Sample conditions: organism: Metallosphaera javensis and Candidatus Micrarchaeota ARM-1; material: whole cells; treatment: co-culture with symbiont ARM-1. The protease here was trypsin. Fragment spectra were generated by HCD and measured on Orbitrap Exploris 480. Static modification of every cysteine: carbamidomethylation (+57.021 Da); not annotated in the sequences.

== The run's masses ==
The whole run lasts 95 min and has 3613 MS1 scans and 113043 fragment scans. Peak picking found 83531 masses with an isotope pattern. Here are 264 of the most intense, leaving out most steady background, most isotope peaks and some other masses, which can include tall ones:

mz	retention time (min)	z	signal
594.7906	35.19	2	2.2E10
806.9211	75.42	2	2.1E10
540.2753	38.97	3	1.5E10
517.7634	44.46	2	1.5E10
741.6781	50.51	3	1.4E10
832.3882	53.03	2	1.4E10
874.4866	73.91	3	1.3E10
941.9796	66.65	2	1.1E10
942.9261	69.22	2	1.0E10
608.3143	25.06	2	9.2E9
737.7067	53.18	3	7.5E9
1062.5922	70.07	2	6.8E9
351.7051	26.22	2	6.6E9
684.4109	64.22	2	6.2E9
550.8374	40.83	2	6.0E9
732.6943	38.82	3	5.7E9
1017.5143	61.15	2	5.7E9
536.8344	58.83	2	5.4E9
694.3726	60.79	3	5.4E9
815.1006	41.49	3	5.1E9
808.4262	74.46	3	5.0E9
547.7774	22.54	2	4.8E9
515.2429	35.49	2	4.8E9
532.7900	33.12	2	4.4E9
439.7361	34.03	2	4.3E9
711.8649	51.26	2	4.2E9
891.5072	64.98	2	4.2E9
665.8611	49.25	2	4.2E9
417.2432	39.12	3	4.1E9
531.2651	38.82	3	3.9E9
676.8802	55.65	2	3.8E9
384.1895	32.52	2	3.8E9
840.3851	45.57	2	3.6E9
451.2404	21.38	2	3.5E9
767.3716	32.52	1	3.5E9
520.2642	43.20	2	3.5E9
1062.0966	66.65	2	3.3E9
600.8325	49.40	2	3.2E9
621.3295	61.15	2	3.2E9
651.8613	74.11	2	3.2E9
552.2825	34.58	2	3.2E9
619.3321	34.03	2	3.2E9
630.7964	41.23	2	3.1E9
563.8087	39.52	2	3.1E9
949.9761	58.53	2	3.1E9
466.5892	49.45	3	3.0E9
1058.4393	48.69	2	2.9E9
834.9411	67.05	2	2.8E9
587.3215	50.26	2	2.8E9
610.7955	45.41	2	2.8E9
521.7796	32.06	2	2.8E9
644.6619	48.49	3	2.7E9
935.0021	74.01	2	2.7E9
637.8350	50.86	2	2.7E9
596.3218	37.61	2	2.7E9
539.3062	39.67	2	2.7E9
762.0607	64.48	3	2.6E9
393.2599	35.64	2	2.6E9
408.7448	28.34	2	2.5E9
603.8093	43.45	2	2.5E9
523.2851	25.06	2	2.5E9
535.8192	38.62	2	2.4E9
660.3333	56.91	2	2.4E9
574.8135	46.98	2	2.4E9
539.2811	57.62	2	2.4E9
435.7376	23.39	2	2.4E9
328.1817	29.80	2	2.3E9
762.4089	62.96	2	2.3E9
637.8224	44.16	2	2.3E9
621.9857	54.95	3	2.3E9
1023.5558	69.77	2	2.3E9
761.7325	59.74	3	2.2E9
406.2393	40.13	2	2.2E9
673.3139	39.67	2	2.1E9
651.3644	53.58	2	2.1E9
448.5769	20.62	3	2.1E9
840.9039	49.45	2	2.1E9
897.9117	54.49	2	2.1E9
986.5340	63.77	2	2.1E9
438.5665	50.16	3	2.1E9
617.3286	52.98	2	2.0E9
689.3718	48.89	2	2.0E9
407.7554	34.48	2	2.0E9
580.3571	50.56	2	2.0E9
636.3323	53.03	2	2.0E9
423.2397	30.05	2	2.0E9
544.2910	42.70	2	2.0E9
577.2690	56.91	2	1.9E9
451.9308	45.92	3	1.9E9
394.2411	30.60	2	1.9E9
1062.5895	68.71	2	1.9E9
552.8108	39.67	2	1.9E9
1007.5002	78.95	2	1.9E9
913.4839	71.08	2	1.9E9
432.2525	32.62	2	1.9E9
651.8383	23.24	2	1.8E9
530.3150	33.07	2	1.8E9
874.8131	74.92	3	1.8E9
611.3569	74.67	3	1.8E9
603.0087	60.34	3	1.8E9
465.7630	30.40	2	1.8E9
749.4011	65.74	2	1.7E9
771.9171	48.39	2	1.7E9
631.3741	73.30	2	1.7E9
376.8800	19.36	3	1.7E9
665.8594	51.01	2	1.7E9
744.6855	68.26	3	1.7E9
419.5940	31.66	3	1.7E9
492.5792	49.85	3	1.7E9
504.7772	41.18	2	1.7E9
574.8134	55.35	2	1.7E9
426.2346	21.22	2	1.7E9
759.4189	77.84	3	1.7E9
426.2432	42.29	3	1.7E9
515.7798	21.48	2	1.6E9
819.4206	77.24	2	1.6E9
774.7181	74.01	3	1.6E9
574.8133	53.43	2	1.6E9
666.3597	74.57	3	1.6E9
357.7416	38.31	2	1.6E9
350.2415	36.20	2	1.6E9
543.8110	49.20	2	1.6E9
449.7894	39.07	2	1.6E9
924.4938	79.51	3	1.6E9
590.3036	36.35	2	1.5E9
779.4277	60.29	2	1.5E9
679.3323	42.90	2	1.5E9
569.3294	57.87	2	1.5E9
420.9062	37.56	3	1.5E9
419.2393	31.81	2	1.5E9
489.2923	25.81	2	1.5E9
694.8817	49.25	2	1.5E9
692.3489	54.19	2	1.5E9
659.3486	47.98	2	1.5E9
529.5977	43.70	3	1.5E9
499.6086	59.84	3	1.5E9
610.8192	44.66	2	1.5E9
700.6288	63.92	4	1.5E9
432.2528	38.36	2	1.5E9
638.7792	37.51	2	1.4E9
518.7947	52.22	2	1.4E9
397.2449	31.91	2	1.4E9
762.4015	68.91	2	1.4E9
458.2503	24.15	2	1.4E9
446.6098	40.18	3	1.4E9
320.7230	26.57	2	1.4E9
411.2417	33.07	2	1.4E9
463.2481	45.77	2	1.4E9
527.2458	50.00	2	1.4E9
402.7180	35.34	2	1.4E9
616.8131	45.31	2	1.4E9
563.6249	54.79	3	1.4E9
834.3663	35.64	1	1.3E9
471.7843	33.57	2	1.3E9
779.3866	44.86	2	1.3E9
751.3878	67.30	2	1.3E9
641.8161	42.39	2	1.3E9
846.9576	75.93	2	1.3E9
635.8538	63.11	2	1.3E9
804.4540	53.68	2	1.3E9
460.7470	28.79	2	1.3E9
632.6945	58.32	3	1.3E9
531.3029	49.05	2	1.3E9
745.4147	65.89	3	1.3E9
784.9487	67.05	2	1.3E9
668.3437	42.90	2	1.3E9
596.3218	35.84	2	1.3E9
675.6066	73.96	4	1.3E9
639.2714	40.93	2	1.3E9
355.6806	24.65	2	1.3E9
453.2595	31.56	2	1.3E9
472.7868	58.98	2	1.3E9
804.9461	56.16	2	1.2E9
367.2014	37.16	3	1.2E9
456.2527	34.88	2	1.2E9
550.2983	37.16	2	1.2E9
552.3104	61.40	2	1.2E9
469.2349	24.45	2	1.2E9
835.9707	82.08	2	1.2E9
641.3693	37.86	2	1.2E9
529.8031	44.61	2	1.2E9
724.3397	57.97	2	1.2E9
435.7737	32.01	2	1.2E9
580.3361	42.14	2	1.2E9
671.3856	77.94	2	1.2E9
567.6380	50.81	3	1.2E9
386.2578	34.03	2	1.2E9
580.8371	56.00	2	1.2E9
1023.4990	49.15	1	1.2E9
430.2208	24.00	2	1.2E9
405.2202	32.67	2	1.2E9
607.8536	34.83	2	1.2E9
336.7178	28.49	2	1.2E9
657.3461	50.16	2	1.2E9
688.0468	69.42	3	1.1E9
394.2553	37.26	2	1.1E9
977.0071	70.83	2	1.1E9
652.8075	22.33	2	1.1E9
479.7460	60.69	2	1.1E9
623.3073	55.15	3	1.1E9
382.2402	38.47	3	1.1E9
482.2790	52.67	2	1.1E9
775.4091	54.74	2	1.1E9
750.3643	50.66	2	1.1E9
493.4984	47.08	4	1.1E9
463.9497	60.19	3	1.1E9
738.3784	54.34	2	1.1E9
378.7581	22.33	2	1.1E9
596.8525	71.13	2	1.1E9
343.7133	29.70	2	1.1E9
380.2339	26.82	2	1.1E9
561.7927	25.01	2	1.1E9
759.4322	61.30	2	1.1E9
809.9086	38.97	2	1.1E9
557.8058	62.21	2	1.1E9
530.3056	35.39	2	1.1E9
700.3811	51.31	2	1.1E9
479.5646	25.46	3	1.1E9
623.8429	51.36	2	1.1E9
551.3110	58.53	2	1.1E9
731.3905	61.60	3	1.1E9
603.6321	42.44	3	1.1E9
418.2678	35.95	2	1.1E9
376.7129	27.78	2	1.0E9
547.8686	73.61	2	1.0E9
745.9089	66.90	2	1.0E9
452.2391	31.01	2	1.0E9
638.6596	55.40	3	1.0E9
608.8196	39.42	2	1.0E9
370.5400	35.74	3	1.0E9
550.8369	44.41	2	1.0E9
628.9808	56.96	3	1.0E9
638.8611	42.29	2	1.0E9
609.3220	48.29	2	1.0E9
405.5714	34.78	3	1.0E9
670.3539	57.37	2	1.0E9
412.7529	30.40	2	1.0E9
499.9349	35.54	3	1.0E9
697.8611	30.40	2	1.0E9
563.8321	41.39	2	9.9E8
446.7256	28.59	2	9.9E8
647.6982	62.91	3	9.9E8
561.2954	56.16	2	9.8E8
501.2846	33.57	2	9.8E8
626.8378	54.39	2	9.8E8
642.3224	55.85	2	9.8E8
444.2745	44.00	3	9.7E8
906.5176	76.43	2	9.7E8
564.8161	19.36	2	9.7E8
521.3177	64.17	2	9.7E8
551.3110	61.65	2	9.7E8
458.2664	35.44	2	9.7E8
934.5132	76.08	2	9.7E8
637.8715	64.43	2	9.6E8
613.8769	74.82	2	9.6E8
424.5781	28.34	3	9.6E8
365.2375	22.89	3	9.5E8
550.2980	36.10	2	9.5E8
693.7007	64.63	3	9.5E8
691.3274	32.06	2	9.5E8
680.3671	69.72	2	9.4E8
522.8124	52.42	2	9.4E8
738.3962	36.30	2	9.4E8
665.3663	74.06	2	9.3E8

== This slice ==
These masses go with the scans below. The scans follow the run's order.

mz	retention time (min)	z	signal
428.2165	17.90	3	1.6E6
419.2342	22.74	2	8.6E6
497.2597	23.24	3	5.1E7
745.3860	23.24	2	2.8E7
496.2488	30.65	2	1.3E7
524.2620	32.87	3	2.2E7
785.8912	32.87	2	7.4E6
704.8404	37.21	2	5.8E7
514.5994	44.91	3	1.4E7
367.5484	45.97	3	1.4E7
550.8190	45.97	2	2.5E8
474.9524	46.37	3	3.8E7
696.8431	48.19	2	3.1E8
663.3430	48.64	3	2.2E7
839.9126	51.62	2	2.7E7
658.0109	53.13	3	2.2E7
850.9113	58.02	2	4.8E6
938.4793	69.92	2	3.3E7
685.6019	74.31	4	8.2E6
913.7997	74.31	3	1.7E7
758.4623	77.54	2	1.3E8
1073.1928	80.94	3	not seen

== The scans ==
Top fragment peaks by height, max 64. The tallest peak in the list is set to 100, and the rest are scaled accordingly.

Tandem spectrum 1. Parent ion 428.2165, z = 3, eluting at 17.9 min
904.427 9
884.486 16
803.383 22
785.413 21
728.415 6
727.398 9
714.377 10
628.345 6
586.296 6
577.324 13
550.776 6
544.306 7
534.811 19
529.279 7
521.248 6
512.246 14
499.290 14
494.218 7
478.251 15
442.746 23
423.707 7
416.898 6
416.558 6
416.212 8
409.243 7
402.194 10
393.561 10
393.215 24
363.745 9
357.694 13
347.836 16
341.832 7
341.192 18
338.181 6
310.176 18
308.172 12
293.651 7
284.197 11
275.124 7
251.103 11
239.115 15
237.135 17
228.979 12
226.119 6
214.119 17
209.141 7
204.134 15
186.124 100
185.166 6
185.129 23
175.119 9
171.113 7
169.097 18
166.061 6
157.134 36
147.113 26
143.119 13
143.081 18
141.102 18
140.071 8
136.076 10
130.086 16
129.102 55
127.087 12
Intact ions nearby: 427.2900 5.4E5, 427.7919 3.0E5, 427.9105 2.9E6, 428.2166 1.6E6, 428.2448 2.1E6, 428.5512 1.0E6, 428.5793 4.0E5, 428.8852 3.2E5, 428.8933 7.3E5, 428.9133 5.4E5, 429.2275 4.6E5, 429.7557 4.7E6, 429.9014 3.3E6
Peak annotations: 147.113 = y1, 310.176 = y2, 409.243 = y3, 803.383 = y6, 402.194 = y6++, 904.427 = y7, 521.248 = y8++, 347.836 = y8+++, 143.081 = b2, 129.102 = y1-H2O, 130.086 = y1-NH3, 529.279 = y4-NH3, 512.246 = y8-H2O++, 136.076 = imm. Y
Ranked matches: {"AAVHTPCHVYK": "confident, 99%"}

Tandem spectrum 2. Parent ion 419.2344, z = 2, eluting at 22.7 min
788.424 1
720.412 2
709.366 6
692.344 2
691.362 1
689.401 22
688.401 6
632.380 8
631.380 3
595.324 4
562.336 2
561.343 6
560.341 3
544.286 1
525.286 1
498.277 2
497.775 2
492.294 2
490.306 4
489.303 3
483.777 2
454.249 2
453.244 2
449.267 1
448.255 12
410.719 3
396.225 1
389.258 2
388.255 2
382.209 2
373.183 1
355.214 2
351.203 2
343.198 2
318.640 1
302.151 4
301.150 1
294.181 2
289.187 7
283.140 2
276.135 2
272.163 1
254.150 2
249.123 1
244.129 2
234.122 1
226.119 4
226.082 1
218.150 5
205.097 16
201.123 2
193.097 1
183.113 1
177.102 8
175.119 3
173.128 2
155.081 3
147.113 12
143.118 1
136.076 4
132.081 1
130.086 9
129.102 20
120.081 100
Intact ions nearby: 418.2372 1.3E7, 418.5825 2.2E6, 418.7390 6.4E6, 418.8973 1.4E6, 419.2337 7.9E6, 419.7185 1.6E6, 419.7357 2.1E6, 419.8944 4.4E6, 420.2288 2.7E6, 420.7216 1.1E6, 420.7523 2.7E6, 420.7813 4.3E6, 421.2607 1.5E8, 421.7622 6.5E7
Peak annotations: 147.113 = y1, 294.181 = y2, 351.203 = y3, 448.255 = y4, 595.324 = y5, 709.366 = y6, 544.286 = b5, 691.362 = b6, 129.102 = y1-H2O, 130.086 = y1-NH3, 692.344 = y6-NH3, 226.119 = b2-NH3, 410.719 = p-NH3++, 155.081 = int PG, 177.102 = int GF-CO, 205.097 = int GF, 302.151 = int FPG, 120.081 = imm. F
Ranked matches: {"KNFPGFK": "confident, 99%"}

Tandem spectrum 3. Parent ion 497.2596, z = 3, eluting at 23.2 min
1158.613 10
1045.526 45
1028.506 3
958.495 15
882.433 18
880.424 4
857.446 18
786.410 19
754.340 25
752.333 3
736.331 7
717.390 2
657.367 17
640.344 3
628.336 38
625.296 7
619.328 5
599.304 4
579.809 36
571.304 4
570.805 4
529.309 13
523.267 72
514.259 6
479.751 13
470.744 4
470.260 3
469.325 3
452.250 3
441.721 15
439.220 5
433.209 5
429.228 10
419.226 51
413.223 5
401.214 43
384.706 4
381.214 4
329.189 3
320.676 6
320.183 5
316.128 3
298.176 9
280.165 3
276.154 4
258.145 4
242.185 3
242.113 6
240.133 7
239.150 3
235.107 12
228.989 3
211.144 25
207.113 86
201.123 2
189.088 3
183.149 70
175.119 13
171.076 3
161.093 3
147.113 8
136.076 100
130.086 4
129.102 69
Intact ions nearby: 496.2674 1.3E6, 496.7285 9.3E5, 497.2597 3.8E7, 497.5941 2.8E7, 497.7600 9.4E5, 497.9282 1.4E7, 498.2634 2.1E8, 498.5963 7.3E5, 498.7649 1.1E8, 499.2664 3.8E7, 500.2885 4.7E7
Peak annotations: 175.119 = y1, 401.214 = y3, 529.309 = y4, 657.367 = y5, 329.189 = y5++, 786.410 = y6, 857.446 = y7, 429.228 = y7++, 958.495 = y8, 479.751 = y8++, 1045.526 = y9, 523.267 = y9++, 1158.613 = y10, 579.809 = y10++, 628.336 = y11++, 419.226 = y11+++, 235.107 = b2, 640.344 = y5-NH3, 320.183 = y5-H2O++, 320.676 = y5-NH3++, 384.706 = y6-H2O++, 470.744 = y8-H2O++, 1028.506 = y9-NH3, 570.805 = y10-H2O++, 619.328 = y11-H2O++, 207.113 = a2, 161.093 = int ST-CO, 171.076 = int ST-H2O, 183.149 = int PL-CO, 189.088 = int ST, 201.123 = int LS, 211.144 = int PL, 280.165 = int PLS-H2O, 298.176 = int PLS, 470.260 = int PLSTA, 599.304 = int PLSTAE, 136.076 = imm. Y, 571.304 = y10-H2O++ M+1
Ranked matches: {"AYPLSTAEQKPER": "confident, 99%"}

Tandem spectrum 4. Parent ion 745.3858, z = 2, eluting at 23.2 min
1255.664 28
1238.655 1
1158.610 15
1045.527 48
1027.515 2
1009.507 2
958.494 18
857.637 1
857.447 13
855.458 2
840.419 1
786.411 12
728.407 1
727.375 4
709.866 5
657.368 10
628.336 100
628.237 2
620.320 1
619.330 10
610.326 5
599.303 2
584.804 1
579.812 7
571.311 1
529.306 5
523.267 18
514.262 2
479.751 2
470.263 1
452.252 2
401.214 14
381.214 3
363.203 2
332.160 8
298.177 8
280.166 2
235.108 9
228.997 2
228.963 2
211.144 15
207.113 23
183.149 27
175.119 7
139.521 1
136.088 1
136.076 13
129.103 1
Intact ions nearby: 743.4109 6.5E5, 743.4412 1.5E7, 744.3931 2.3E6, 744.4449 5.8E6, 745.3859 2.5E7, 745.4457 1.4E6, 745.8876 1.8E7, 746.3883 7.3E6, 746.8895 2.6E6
Same neutral mass as scan 3, in a different charge state and at about the same time. The peaks in common include scan 3's y7, y8, y8++, y9, y9++, y10, y10++ and y11++.
Peak annotations: 175.119 = y1, 401.214 = y3, 529.306 = y4, 657.368 = y5, 786.411 = y6, 857.447 = y7, 958.494 = y8, 479.751 = y8++, 1045.527 = y9, 523.267 = y9++, 1158.610 = y10, 579.812 = y10++, 1255.664 = y11, 628.336 = y11++, 709.866 = y12++, 235.108 = b2, 332.160 = b3, 840.419 = y7-NH3, 1027.515 = y9-H2O, 619.330 = y11-H2O++, 514.262 = b5-H2O, 584.804 = b11-H2O++, 207.113 = a2, 183.149 = int PL-CO, 211.144 = int PL, 280.166 = int PLS-H2O, 298.177 = int PLS, 470.263 = int PLSTA, 599.303 = int PLSTAE, 136.076 = imm. Y
Ranked matches: {"AYPLSTAEQKPER": "confident, 99%"}

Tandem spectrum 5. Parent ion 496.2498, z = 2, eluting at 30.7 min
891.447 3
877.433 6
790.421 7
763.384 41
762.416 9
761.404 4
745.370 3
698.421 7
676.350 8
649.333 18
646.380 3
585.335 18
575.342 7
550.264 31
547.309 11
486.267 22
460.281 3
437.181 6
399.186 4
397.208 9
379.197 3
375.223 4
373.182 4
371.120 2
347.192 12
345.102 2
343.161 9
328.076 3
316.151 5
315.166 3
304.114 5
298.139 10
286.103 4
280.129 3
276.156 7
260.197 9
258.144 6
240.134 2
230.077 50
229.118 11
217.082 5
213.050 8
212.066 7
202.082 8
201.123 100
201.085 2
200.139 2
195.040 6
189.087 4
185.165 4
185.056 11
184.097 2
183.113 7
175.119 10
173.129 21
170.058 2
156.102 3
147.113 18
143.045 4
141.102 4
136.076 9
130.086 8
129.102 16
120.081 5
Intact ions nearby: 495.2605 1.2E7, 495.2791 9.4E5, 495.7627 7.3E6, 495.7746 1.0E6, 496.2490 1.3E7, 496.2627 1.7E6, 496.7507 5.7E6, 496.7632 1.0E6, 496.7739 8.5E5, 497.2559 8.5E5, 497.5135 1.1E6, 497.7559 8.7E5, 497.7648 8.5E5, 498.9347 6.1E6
Peak annotations: 147.113 = y1, 276.156 = y2, 347.192 = y3, 460.281 = y4, 547.309 = y5, 676.350 = y6, 763.384 = y7, 229.118 = b2, 316.151 = b3, 129.102 = y1-H2O, 130.086 = y1-NH3, 258.144 = y2-H2O, 745.370 = y7-H2O, 298.139 = b3-H2O, 201.123 = a2, 286.103 = int SES-H2O, 304.114 = int SES
Ranked matches: {"DLSESIAEK": "confident, 99%"}

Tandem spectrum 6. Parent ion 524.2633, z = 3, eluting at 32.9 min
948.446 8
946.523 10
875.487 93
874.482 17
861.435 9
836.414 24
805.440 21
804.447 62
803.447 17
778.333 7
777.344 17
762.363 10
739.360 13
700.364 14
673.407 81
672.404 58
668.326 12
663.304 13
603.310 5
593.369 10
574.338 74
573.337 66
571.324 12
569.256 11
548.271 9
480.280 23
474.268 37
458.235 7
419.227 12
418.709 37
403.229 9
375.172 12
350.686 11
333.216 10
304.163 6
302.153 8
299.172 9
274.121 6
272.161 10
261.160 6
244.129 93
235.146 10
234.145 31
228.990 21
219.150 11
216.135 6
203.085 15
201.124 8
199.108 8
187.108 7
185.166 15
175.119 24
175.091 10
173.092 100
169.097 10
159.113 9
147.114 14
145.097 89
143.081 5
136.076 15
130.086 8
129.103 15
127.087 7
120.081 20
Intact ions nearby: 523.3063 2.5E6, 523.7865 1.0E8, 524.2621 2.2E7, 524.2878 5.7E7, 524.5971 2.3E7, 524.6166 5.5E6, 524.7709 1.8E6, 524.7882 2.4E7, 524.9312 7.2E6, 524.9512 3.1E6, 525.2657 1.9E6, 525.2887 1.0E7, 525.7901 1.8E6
Peak annotations: 147.114 = y1, 234.145 = y2, 333.216 = y3, 480.280 = y4, 593.369 = y5, 272.161 = b2, 419.227 = b3, 548.271 = b4, 663.304 = b5, 777.344 = b6, 129.103 = y1-H2O, 130.086 = y1-NH3, 216.135 = y2-H2O, 120.081 = imm. F
Ranked matches: {"KE[+14.0157]FEDNNSIFVSK": "doubtful, 20%", "K[+14.0157]EFEDNNSIFVSK": "doubtful, 15%"}

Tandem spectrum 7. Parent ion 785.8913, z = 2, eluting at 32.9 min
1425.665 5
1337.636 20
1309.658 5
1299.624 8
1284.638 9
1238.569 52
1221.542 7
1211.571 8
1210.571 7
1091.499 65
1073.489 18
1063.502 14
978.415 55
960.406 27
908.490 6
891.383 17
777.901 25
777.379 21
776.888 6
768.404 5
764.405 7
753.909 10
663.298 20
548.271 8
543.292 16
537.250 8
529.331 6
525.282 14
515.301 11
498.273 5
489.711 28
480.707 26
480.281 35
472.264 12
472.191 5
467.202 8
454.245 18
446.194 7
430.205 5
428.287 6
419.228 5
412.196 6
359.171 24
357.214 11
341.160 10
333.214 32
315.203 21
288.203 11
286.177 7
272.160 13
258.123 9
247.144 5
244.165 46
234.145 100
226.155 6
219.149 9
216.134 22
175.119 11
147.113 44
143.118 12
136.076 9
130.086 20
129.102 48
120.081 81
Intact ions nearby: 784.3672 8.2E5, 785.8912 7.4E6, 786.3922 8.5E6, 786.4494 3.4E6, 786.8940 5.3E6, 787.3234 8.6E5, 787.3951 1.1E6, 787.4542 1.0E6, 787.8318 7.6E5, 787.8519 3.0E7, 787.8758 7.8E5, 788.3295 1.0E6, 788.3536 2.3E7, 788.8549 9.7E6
Peak annotations: 147.113 = y1, 234.145 = y2, 333.214 = y3, 480.281 = y4, 908.490 = y8, 1299.624 = y11, 272.160 = b2, 419.228 = b3, 548.271 = b4, 663.298 = b5, 891.383 = b7, 446.194 = b7++, 978.415 = b8, 489.711 = b8++, 1091.499 = b9, 1238.569 = b10, 1337.636 = b11, 129.102 = y1-H2O, 130.086 = y1-NH3, 216.134 = y2-H2O, 315.203 = y3-H2O, 960.406 = b8-H2O, 480.707 = b8-H2O++, 1073.489 = b9-H2O, 537.250 = b9-H2O++, 1221.542 = b10-NH3, 244.165 = a2, 1063.502 = a9, 1210.571 = a10, 776.888 = p-H2O++, 777.379 = p-NH3++, 219.149 = int FV-CO, 247.144 = int FV, 120.081 = imm. F, 1211.571 = a10 M+1
Ranked matches: {"K[+14.0157]EFEDNNSIFVSK": "tentative, 60%", "KE[+14.0157]FEDNNSIFVSK": "doubtful, 30%"}

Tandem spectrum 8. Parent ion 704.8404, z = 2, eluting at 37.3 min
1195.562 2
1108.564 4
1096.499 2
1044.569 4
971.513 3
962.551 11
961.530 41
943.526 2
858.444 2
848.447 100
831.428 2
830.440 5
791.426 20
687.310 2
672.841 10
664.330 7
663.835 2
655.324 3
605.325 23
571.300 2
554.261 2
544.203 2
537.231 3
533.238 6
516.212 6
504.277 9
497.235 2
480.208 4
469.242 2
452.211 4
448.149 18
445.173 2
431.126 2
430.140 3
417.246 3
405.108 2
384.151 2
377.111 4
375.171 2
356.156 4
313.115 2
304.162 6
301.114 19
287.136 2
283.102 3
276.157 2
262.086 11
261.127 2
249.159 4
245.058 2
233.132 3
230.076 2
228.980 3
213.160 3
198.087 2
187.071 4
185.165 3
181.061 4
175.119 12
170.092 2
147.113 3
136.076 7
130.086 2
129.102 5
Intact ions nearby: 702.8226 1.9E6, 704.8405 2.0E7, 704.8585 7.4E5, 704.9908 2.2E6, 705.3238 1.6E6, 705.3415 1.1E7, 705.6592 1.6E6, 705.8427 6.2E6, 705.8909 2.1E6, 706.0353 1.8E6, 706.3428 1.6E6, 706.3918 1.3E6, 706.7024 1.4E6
Peak annotations: 175.119 = y1, 304.162 = y2, 417.246 = y3, 504.277 = y4, 605.325 = y5, 791.426 = y7, 848.447 = y8, 961.530 = y9, 1108.564 = y10, 187.071 = b2, 301.114 = b3, 448.149 = b4, 287.136 = y2-NH3, 830.440 = y8-H2O, 831.428 = y8-NH3, 943.526 = y9-H2O, 1044.569 = y10-CH4SO, 283.102 = b3-H2O, 384.151 = b4-CH4SO, 430.140 = b4-H2O, 431.126 = b4-NH3, 497.235 = b5-CH4SO, 544.203 = b5-NH3, 554.261 = b6-CH4SO, 672.841 = p-CH4SO++, 230.076 = int DN, 233.132 = int M[+15.9949]I-CO, 261.127 = int M[+15.9949]I, 262.086 = int NM[+15.9949], 375.171 = int NM[+15.9949]I, 377.111 = int DNM[+15.9949]
Ranked matches: {"ADNM[+15.9949]IGSVTSIER": "confident, 99%"}

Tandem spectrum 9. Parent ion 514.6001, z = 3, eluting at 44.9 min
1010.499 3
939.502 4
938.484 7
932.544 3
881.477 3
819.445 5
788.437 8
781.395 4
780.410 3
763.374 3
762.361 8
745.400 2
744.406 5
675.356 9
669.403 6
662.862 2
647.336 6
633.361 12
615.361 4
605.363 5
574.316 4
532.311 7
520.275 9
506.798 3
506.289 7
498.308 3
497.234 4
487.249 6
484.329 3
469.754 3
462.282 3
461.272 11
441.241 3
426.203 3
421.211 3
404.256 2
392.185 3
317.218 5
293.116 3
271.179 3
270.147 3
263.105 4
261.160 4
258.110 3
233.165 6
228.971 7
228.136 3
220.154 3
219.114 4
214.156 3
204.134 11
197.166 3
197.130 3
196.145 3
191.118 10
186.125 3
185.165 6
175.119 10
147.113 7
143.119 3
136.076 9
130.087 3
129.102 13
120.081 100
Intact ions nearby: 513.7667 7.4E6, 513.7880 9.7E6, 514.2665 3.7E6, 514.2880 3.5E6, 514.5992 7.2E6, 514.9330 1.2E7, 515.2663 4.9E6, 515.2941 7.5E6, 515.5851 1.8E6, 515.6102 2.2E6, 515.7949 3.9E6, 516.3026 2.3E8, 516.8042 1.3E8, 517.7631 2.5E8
Peak annotations: 147.113 = y1, 204.134 = y2, 317.218 = y3, 461.272 = y5, 532.311 = y6, 647.336 = y7, 762.361 = y8, 421.211 = b3, 520.275 = b4, 633.361 = b5, 129.102 = y1-H2O, 130.087 = y1-NH3, 186.125 = y2-H2O, 497.234 = b8-NH3++, 605.363 = a5, 233.165 = int LF-CO, 261.160 = int LF, 263.105 = int FD, 293.116 = int YE, 120.081 = imm. F, 136.076 = imm. Y
Ranked matches: {"KYEVLFDDAGSIGK": "confident, 99%"}

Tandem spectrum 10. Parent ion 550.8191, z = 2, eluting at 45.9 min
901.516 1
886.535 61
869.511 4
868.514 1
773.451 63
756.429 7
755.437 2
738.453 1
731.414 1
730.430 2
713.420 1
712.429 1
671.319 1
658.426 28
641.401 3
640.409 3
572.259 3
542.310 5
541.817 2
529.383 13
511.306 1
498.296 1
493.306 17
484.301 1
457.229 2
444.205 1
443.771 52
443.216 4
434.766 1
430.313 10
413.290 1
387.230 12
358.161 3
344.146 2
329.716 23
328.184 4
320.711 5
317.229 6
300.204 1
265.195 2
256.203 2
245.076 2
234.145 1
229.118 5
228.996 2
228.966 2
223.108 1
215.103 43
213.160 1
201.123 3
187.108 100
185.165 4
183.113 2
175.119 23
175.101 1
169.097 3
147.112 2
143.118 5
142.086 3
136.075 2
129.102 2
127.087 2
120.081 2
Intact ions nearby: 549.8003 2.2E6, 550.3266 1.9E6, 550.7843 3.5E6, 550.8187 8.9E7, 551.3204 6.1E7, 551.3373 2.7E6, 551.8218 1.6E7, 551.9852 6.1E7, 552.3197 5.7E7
Peak annotations: 175.119 = y1, 529.383 = y4, 265.195 = y4++, 658.426 = y5, 329.716 = y5++, 773.451 = y6, 387.230 = y6++, 493.306 = y8++, 229.118 = b2, 328.184 = b3, 443.216 = b4, 572.259 = b5, 640.409 = y5-H2O, 641.401 = y5-NH3, 320.711 = y5-H2O++, 755.437 = y6-H2O, 756.429 = y6-NH3, 484.301 = y8-H2O++, 201.123 = a2, 541.817 = p-H2O++, 542.310 = p-NH3++, 185.165 = int LV-CO, 187.108 = int VD-CO, 213.160 = int LV, 215.103 = int VD, 245.076 = int DE, 344.146 = int VDE, 358.161 = int DEI, 457.229 = int LVDE
Ranked matches: {"DLVDEIIKR": "confident, 98%"}

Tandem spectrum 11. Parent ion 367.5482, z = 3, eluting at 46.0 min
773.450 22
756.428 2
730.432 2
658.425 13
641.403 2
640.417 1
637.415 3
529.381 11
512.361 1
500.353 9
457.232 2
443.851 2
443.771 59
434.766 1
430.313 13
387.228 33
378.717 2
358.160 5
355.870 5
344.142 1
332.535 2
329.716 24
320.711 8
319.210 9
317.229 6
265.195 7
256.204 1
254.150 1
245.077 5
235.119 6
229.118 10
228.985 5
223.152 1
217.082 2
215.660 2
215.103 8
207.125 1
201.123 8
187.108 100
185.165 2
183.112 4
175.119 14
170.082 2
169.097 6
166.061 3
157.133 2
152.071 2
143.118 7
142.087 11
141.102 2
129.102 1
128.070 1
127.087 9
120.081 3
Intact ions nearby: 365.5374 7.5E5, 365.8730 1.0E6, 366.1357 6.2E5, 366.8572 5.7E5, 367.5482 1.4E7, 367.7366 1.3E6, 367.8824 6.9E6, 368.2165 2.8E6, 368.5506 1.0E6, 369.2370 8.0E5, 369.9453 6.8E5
Same neutral mass as scan 10, at another charge and at about the same time. Shared peaks include scan 10's b2, y1, y4, y4++, y5, y5++, y6 and y6++.
Peak annotations: 175.119 = y1, 529.381 = y4, 265.195 = y4++, 658.425 = y5, 329.716 = y5++, 773.450 = y6, 387.228 = y6++, 229.118 = b2, 512.361 = y4-NH3, 640.417 = y5-H2O, 641.403 = y5-NH3, 320.711 = y5-H2O++, 756.428 = y6-NH3, 378.717 = y6-NH3++, 201.123 = a2, 344.142 = int VDE, 358.160 = int DEI, 457.232 = int LVDE
Ranked matches: {"DLVDEIIKR": "confident, 98%"}

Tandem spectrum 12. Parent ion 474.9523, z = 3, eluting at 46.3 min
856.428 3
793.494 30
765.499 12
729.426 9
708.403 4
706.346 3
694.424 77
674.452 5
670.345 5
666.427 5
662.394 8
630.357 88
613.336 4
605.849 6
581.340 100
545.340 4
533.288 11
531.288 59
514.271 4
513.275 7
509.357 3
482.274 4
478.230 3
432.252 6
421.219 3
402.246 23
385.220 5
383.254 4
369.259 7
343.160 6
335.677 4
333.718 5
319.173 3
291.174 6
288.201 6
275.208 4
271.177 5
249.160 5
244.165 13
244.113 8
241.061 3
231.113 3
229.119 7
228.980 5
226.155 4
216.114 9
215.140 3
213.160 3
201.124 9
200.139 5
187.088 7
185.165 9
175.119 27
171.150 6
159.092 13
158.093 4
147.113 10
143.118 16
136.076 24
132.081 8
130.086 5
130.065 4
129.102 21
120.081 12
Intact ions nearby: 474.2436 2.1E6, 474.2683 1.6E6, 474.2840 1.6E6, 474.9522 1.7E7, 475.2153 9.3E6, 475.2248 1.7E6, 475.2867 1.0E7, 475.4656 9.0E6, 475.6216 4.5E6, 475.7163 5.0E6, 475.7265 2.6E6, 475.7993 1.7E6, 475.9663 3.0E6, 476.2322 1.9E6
Peak annotations: none made
Ranked matches: unidentified

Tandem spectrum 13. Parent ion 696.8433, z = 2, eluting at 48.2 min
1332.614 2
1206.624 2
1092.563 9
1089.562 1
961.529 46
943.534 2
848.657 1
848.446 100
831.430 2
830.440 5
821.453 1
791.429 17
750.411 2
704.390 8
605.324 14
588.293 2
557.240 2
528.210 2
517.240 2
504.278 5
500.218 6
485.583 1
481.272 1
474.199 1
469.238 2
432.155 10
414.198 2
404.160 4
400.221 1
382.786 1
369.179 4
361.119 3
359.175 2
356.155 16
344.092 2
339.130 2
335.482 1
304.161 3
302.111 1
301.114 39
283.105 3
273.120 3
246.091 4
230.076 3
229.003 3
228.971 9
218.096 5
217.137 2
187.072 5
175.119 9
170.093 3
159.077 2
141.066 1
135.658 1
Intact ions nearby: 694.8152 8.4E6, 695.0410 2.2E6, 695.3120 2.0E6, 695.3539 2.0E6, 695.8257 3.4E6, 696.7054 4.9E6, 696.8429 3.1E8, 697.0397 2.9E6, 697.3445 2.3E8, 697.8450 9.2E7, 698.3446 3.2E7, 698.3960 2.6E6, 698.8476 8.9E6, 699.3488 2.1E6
Compared with scan 8, the neutral mass is about 15.99 Da lighter. Recurring here: scan 8's b3, y1, y2, y4, y5, y7, y8 and y9. Shifted by that mass: scan 8's b4 to 432.155, y10 to 1092.563.
Peak annotations: 175.119 = y1, 304.161 = y2, 504.278 = y4, 605.324 = y5, 704.390 = y6, 791.429 = y7, 848.446 = y8, 961.529 = y9, 481.272 = y9++, 1092.563 = y10, 1206.624 = y11, 187.072 = b2, 301.114 = b3, 432.155 = b4, 400.221 = y3-NH3, 588.293 = y5-NH3, 830.440 = y8-H2O, 831.430 = y8-NH3, 283.105 = b3-H2O, 528.210 = b5-NH3, 159.077 = a2, 273.120 = a3, 404.160 = a4, 218.096 = int NM-CO, 230.076 = int DN, 246.091 = int NM, 359.175 = int NMI, 361.119 = int DNM, 474.199 = int DNMI
Ranked matches: {"ADNMIGSVTSIER": "confident, 99%"}

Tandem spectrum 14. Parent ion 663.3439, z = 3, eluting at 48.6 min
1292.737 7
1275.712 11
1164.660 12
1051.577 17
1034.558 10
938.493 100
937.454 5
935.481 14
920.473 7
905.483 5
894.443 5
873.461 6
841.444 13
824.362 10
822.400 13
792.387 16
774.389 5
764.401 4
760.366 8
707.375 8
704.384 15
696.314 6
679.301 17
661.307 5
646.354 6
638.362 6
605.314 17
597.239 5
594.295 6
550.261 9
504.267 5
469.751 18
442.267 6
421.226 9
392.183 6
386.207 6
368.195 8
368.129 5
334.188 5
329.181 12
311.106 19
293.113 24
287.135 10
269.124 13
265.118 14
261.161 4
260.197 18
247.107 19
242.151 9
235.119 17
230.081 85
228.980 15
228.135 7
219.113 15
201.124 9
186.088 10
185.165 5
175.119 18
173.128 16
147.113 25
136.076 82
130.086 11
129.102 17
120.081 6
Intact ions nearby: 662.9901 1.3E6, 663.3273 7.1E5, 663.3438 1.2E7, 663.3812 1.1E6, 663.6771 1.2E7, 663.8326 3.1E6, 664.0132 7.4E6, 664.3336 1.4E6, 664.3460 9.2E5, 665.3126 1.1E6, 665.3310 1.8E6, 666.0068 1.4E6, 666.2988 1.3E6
Peak annotations: 147.113 = y1, 260.197 = y2, 504.267 = y4, 605.314 = y5, 704.384 = y6, 841.444 = y7, 421.226 = y7++, 938.493 = y8, 469.751 = y8++, 1051.577 = y9, 1164.660 = y10, 1292.737 = y11, 311.106 = b2, 368.129 = b3, 597.239 = b5, 824.362 = b7, 937.454 = b8, 129.102 = y1-H2O, 130.086 = y1-NH3, 920.473 = y8-H2O, 1034.558 = y9-NH3, 1275.712 = y11-NH3, 247.107 = b2-CH4SO, 760.366 = b7-CH4SO, 173.128 = int TV-CO, 186.088 = int GQ, 201.124 = int TV, 228.135 = int VQ, 235.119 = int PH, 242.151 = int QI, 269.124 = int GQT-H2O, 287.135 = int GQT, 329.181 = int QTV, 334.188 = int PHV, 386.207 = int GQTV, 442.267 = int TVQI, 550.261 = int PHVTD, 679.301 = int PHVTDE, 136.076 = imm. Y
Ranked matches: {"YM[+15.9949]GQTVQIIPHVTDEIK": "confident, 99%"}

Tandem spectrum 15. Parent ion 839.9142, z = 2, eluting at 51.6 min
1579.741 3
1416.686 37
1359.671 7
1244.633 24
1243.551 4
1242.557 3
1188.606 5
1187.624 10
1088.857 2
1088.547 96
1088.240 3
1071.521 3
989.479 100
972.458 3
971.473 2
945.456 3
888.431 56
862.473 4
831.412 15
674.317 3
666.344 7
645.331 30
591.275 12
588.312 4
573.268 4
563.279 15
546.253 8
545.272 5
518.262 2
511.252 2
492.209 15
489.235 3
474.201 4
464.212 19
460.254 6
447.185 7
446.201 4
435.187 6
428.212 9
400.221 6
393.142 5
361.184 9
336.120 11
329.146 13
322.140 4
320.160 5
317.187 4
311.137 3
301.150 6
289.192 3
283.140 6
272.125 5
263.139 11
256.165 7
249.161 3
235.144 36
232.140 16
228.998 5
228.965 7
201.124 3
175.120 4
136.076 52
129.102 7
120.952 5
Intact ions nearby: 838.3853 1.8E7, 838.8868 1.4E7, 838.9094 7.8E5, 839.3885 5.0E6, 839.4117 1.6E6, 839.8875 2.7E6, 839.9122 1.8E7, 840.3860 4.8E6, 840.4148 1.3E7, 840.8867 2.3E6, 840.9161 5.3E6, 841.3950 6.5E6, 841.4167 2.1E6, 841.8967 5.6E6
Peak annotations: 175.120 = y1, 232.140 = y2, 361.184 = y3, 460.254 = y4, 588.312 = y5, 645.331 = y6, 831.412 = y7, 888.431 = y8, 989.479 = y9, 1088.547 = y10, 1187.624 = y11, 1244.633 = y12, 1359.671 = y13, 1416.686 = y14, 1579.741 = y15, 263.139 = b2, 320.160 = b3, 435.187 = b4, 492.209 = b5, 591.275 = b6, 971.473 = y9-H2O, 972.458 = y9-NH3, 1071.521 = y10-NH3, 474.201 = b5-H2O, 573.268 = b6-H2O, 235.144 = a2, 464.212 = a5, 563.279 = a6, 201.124 = int VT, 256.165 = int GVV, 272.125 = int DGV, 329.146 = int GDGV, 336.120 = int YGD, 393.142 = int YGDG, 136.076 = imm. Y
Ranked matches: {"VYGDGVVTGWGQVEGR": "confident, 99%"}

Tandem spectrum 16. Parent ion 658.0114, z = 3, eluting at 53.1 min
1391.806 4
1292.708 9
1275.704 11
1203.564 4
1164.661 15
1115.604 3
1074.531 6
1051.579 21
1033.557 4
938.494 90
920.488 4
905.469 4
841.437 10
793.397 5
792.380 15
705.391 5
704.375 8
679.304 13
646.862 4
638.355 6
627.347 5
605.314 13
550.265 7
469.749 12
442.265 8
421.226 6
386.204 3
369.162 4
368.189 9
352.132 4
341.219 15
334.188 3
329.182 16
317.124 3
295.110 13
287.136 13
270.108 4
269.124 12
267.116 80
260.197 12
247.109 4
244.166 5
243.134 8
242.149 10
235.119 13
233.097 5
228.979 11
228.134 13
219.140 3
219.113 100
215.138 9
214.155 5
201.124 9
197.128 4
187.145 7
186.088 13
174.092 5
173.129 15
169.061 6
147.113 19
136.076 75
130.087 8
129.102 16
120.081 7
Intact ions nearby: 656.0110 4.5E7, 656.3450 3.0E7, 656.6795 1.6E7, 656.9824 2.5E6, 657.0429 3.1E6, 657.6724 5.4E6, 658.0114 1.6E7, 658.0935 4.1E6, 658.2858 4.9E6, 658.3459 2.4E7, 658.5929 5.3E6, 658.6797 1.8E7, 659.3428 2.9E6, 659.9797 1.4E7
Compared with scan 14, this peptide measures about 16.00 Da lighter. The peaks in common include scan 14's y6, y7, y7++, y8, y8++, y9, y10 and y11. Shifted by that mass: scan 14's b2 to 295.110, b3 to 352.132.
Peak annotations: 147.113 = y1, 260.197 = y2, 605.314 = y5, 704.375 = y6, 841.437 = y7, 421.226 = y7++, 938.494 = y8, 469.749 = y8++, 1051.579 = y9, 1164.661 = y10, 1292.708 = y11, 646.862 = y11++, 1391.806 = y12, 295.110 = b2, 352.132 = b3, 129.102 = y1-H2O, 130.087 = y1-NH3, 920.488 = y8-H2O, 1033.557 = y9-H2O, 1275.704 = y11-NH3, 638.355 = y11-NH3++, 267.116 = a2, 173.129 = int TV-CO, 186.088 = int GQ, 201.124 = int TV, 214.155 = int QI-CO, 215.138 = int EI-CO, 228.134 = int VQ, 235.119 = int PH, 242.149 = int QI, 243.134 = int EI, 269.124 = int GQT-H2O, 287.136 = int GQT, 329.182 = int QTV, 334.188 = int PHV, 341.219 = int VQI, 386.204 = int GQTV, 442.265 = int TVQI, 550.265 = int PHVTD, 679.304 = int PHVTDE, 136.076 = imm. Y
Ranked matches: {"YMGQTVQIIPHVTDEIK": "confident, 99%"}

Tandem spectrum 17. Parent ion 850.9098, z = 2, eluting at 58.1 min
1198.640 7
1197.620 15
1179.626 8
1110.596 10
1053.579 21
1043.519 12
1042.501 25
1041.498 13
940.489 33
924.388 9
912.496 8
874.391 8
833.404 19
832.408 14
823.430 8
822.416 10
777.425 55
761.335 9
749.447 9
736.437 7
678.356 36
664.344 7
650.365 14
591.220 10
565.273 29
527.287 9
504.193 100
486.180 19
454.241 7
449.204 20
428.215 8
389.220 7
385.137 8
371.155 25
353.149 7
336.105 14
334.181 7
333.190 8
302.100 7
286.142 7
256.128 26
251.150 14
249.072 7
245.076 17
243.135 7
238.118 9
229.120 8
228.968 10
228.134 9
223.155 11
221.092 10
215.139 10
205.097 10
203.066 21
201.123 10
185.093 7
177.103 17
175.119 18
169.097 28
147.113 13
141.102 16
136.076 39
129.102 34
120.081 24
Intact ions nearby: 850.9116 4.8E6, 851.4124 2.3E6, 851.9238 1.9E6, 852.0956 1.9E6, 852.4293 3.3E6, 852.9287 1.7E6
Peak annotations: 249.072 = y2, 336.105 = y3, 504.193 = y5, 591.220 = y6, 761.335 = y8, 924.388 = y9, 251.150 = b2, 565.273 = b5, 678.356 = b6, 777.425 = b7, 940.489 = b8, 1053.579 = b9, 527.287 = b9++, 1110.596 = b10, 1197.620 = b11, 486.180 = y5-H2O, 1179.626 = b11-H2O, 223.155 = a2, 650.365 = a6, 912.496 = a8, 141.102 = int PA-CO, 169.097 = int PA, 185.093 = int SP, 201.123 = int ID-CO, 203.066 = int SD, 229.120 = int ID, 238.118 = int SPA-H2O, 256.128 = int SPA, 371.155 = int PASD, 428.215 = int IDAQ, 136.076 = imm. Y
Ranked matches: {"HIDAQLVYLGSPASDD": "confident, 99%"}

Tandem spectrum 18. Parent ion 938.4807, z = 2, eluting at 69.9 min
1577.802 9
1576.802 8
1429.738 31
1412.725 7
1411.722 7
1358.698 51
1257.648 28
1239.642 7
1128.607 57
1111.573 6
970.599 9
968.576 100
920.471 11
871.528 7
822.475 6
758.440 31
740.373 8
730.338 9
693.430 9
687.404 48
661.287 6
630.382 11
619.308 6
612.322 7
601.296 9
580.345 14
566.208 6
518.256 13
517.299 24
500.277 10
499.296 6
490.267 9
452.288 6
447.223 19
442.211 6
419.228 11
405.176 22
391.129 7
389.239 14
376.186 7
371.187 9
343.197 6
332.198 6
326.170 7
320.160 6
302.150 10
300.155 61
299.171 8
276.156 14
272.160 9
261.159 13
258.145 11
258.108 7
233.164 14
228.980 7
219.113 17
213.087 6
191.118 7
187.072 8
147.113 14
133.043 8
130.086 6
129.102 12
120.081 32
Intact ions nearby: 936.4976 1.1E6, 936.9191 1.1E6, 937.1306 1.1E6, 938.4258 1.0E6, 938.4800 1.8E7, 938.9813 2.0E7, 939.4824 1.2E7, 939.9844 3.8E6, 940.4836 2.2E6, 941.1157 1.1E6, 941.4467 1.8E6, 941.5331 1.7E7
Peak annotations: 147.113 = y1, 276.156 = y2, 389.239 = y3, 517.299 = y4, 630.382 = y5, 687.404 = y6, 758.440 = y7, 871.528 = y8, 968.576 = y9, 1128.607 = y10, 1257.648 = y11, 1358.698 = y12, 1429.738 = y13, 1576.802 = y14, 187.072 = b2, 300.155 = b3, 447.223 = b4, 518.256 = b5, 619.308 = b6, 129.102 = y1-H2O, 130.086 = y1-NH3, 258.145 = y2-H2O, 1111.573 = y10-NH3, 1239.642 = y11-H2O, 1411.722 = y13-H2O, 601.296 = b6-H2O, 730.338 = b7-H2O, 272.160 = a3, 419.228 = a4, 490.267 = a5, 191.118 = int FA-CO, 219.113 = int FA, 233.164 = int IF-CO, 261.159 = int IF, 299.171 = int GLQ, 302.150 = int FAT-H2O, 320.160 = int FAT, 332.198 = int IFA, 376.186 = int DIF, 391.129 = int TEC, 442.211 = int CPLA, 452.288 = int PLAGL, 580.345 = int PLAGLQ, 120.081 = imm. F, 133.043 = imm. C(cam), 1412.725 = y13-H2O M+1, 1577.802 = y14 M+1
Ranked matches: {"ADIFATECPLAGLQIEK": "confident, 99%"}

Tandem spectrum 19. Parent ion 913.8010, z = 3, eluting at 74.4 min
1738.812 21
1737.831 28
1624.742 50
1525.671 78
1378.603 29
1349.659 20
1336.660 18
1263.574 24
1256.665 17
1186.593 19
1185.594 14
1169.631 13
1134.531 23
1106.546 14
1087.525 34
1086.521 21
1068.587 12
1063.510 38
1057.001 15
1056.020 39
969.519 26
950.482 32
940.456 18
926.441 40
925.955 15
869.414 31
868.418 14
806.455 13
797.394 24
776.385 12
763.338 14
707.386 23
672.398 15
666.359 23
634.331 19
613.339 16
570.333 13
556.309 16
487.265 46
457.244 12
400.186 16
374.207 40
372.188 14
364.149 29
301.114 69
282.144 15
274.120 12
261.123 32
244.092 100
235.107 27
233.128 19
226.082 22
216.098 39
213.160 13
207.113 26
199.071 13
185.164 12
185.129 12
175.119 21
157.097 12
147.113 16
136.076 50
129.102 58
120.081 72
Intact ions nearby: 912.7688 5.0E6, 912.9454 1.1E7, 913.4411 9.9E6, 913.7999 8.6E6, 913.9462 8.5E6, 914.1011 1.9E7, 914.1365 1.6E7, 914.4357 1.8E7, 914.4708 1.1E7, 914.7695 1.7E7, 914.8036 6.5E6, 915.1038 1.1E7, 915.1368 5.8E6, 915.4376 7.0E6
Peak annotations: 147.113 = y1, 457.244 = y3, 570.333 = y4, 707.386 = y5, 806.455 = y6, 969.519 = y7, 1068.587 = y8, 1169.631 = y9, 1256.665 = y10, 672.398 = b6, 950.482 = b8, 1336.660 = b12, 129.102 = y1-H2O, 120.081 = imm. F, 136.076 = imm. Y
Ranked matches: {"KVETTLYDLTGDFSTVYVHLYFK": "confident, 99%"}

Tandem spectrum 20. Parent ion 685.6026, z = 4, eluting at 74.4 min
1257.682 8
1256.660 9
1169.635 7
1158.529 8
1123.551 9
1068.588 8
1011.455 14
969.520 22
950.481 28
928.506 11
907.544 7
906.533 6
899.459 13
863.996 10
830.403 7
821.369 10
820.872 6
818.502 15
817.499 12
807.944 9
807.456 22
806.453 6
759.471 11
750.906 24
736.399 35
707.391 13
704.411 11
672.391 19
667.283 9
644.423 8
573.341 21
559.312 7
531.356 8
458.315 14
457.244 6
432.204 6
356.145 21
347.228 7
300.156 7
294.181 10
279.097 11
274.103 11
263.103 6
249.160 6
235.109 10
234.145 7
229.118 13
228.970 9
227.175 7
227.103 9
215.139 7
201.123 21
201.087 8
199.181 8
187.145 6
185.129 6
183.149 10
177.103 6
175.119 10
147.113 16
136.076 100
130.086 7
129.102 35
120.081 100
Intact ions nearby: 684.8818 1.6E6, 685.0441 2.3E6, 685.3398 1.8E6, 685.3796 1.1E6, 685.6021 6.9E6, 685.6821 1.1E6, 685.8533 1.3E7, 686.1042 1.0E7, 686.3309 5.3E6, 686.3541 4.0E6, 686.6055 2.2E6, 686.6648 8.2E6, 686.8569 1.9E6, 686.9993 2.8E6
The same neutral mass as scan 19, at another charge and at about the same time. Shared peaks include that scan's y1, y3, y5, y6, y7, y8, y9 and y10.
Peak annotations: 147.113 = y1, 294.181 = y2, 457.244 = y3, 707.391 = y5, 806.453 = y6, 969.520 = y7, 1068.588 = y8, 1169.635 = y9, 1256.660 = y10, 559.312 = b5, 672.391 = b6, 950.481 = b8, 129.102 = y1-H2O, 130.086 = y1-NH3, 830.403 = y14-NH3++, 187.145 = int TL-CO, 201.123 = int TV, 215.139 = int TL, 229.118 = int VE, 235.109 = int FS, 263.103 = int DF, 274.103 = int TGD, 279.097 = int YD, 120.081 = imm. F, 136.076 = imm. Y
Ranked matches: {"KVETTLYDLTGDFSTVYVHLYFK": "confident, 99%"}
Apparently also in the isolation window: FFHYSLTDFYYDLAVR (3+, m/z 686.33): 175.119 = y1, 432.204 = b3, 736.399 = y6, 899.459 = y7, 1011.455 = b8, 1158.529 = b9

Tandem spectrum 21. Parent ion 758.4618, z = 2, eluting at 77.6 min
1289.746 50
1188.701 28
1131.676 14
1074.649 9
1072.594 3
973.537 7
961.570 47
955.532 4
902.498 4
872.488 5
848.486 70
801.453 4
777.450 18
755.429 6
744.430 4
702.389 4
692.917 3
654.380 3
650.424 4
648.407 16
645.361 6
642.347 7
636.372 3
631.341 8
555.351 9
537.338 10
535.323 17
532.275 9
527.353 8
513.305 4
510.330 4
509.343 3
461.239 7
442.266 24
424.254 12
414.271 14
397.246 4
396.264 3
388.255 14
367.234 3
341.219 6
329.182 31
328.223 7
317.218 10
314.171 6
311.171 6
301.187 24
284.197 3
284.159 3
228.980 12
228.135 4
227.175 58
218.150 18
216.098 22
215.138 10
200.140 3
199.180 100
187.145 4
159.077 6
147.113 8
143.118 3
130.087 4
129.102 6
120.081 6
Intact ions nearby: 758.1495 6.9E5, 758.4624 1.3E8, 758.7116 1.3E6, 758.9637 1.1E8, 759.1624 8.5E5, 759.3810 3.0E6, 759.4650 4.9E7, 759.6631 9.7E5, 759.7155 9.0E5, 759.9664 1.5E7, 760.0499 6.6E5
Peak annotations: 147.113 = y1, 218.150 = y2, 317.218 = y3, 388.255 = y4, 535.323 = y5, 648.407 = y6, 777.450 = y7, 848.486 = y8, 961.570 = y9, 1074.649 = y10, 1131.676 = y11, 1188.701 = y12, 1289.746 = y13, 227.175 = b2, 328.223 = b3, 442.266 = b5, 555.351 = b6, 129.102 = y1-H2O, 130.087 = y1-NH3, 200.140 = y2-H2O, 636.372 = y13-H2O++, 692.917 = y14-H2O++, 367.234 = b4-H2O, 424.254 = b5-H2O, 537.338 = b6-H2O, 650.424 = b7-H2O, 199.180 = a2, 414.271 = a5, 527.353 = a6, 159.077 = int TG, 187.145 = int LT-CO, 215.138 = int LT, 216.098 = int TGG, 228.135 = int GGL, 284.197 = int GLI, 314.171 = int IAE, 329.182 = int LTGG, 341.219 = int GGLI, 461.239 = int AELF, 120.081 = imm. F
Ranked matches: {"ILTGGLIAELFAVAK": "confident, 99%"}

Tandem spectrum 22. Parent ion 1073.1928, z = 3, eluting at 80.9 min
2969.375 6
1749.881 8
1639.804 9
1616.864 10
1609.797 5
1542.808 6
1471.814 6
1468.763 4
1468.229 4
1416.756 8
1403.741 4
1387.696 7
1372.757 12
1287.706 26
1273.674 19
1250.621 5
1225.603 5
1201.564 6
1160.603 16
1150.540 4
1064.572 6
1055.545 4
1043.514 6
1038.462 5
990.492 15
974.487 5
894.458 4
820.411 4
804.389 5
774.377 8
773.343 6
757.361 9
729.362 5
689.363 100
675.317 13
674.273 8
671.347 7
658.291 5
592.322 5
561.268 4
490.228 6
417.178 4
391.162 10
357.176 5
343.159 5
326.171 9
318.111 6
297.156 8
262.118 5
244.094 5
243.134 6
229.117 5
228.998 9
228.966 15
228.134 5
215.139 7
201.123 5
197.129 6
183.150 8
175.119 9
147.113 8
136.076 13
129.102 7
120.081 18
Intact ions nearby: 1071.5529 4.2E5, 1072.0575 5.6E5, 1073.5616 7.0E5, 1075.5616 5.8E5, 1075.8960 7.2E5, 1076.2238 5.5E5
Peak annotations: none made
Ranked matches: none found
A peptide near this m/z would explain some peaks: FNEVNAVVLGISVDPPFSNK (2+, m/z 1073.57): 147.113 = y1, 262.118 = b2, 391.162 = b3, 490.228 = b4, 689.363 = y6, 774.377 = b7, 804.389 = y7, 990.492 = y9, 1273.674 = y12, 1471.814 = y14

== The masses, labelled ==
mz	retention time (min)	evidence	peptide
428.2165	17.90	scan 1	AAVHTPCHVYK
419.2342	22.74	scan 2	KNFPGFK
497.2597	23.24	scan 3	AYPLSTAEQKPER
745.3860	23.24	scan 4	AYPLSTAEQKPER
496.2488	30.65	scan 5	DLSESIAEK
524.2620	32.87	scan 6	KE[+14.0157]FEDNNSIFVSK (only a guess)
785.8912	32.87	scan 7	K[+14.0157]EFEDNNSIFVSK (site uncertain)
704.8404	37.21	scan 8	ADNM[+15.9949]IGSVTSIER
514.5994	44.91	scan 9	KYEVLFDDAGSIGK
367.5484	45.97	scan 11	DLVDEIIKR
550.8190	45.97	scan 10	DLVDEIIKR
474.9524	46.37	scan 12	no label
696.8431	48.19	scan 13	ADNMIGSVTSIER
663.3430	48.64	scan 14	YM[+15.9949]GQTVQIIPHVTDEIK
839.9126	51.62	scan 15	VYGDGVVTGWGQVEGR
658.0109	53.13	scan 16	YMGQTVQIIPHVTDEIK
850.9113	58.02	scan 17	HIDAQLVYLGSPASDD
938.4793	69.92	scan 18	ADIFATECPLAGLQIEK
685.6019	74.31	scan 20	KVETTLYDLTGDFSTVYVHLYFK
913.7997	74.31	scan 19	KVETTLYDLTGDFSTVYVHLYFK
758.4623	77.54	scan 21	ILTGGLIAELFAVAK
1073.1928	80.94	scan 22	no label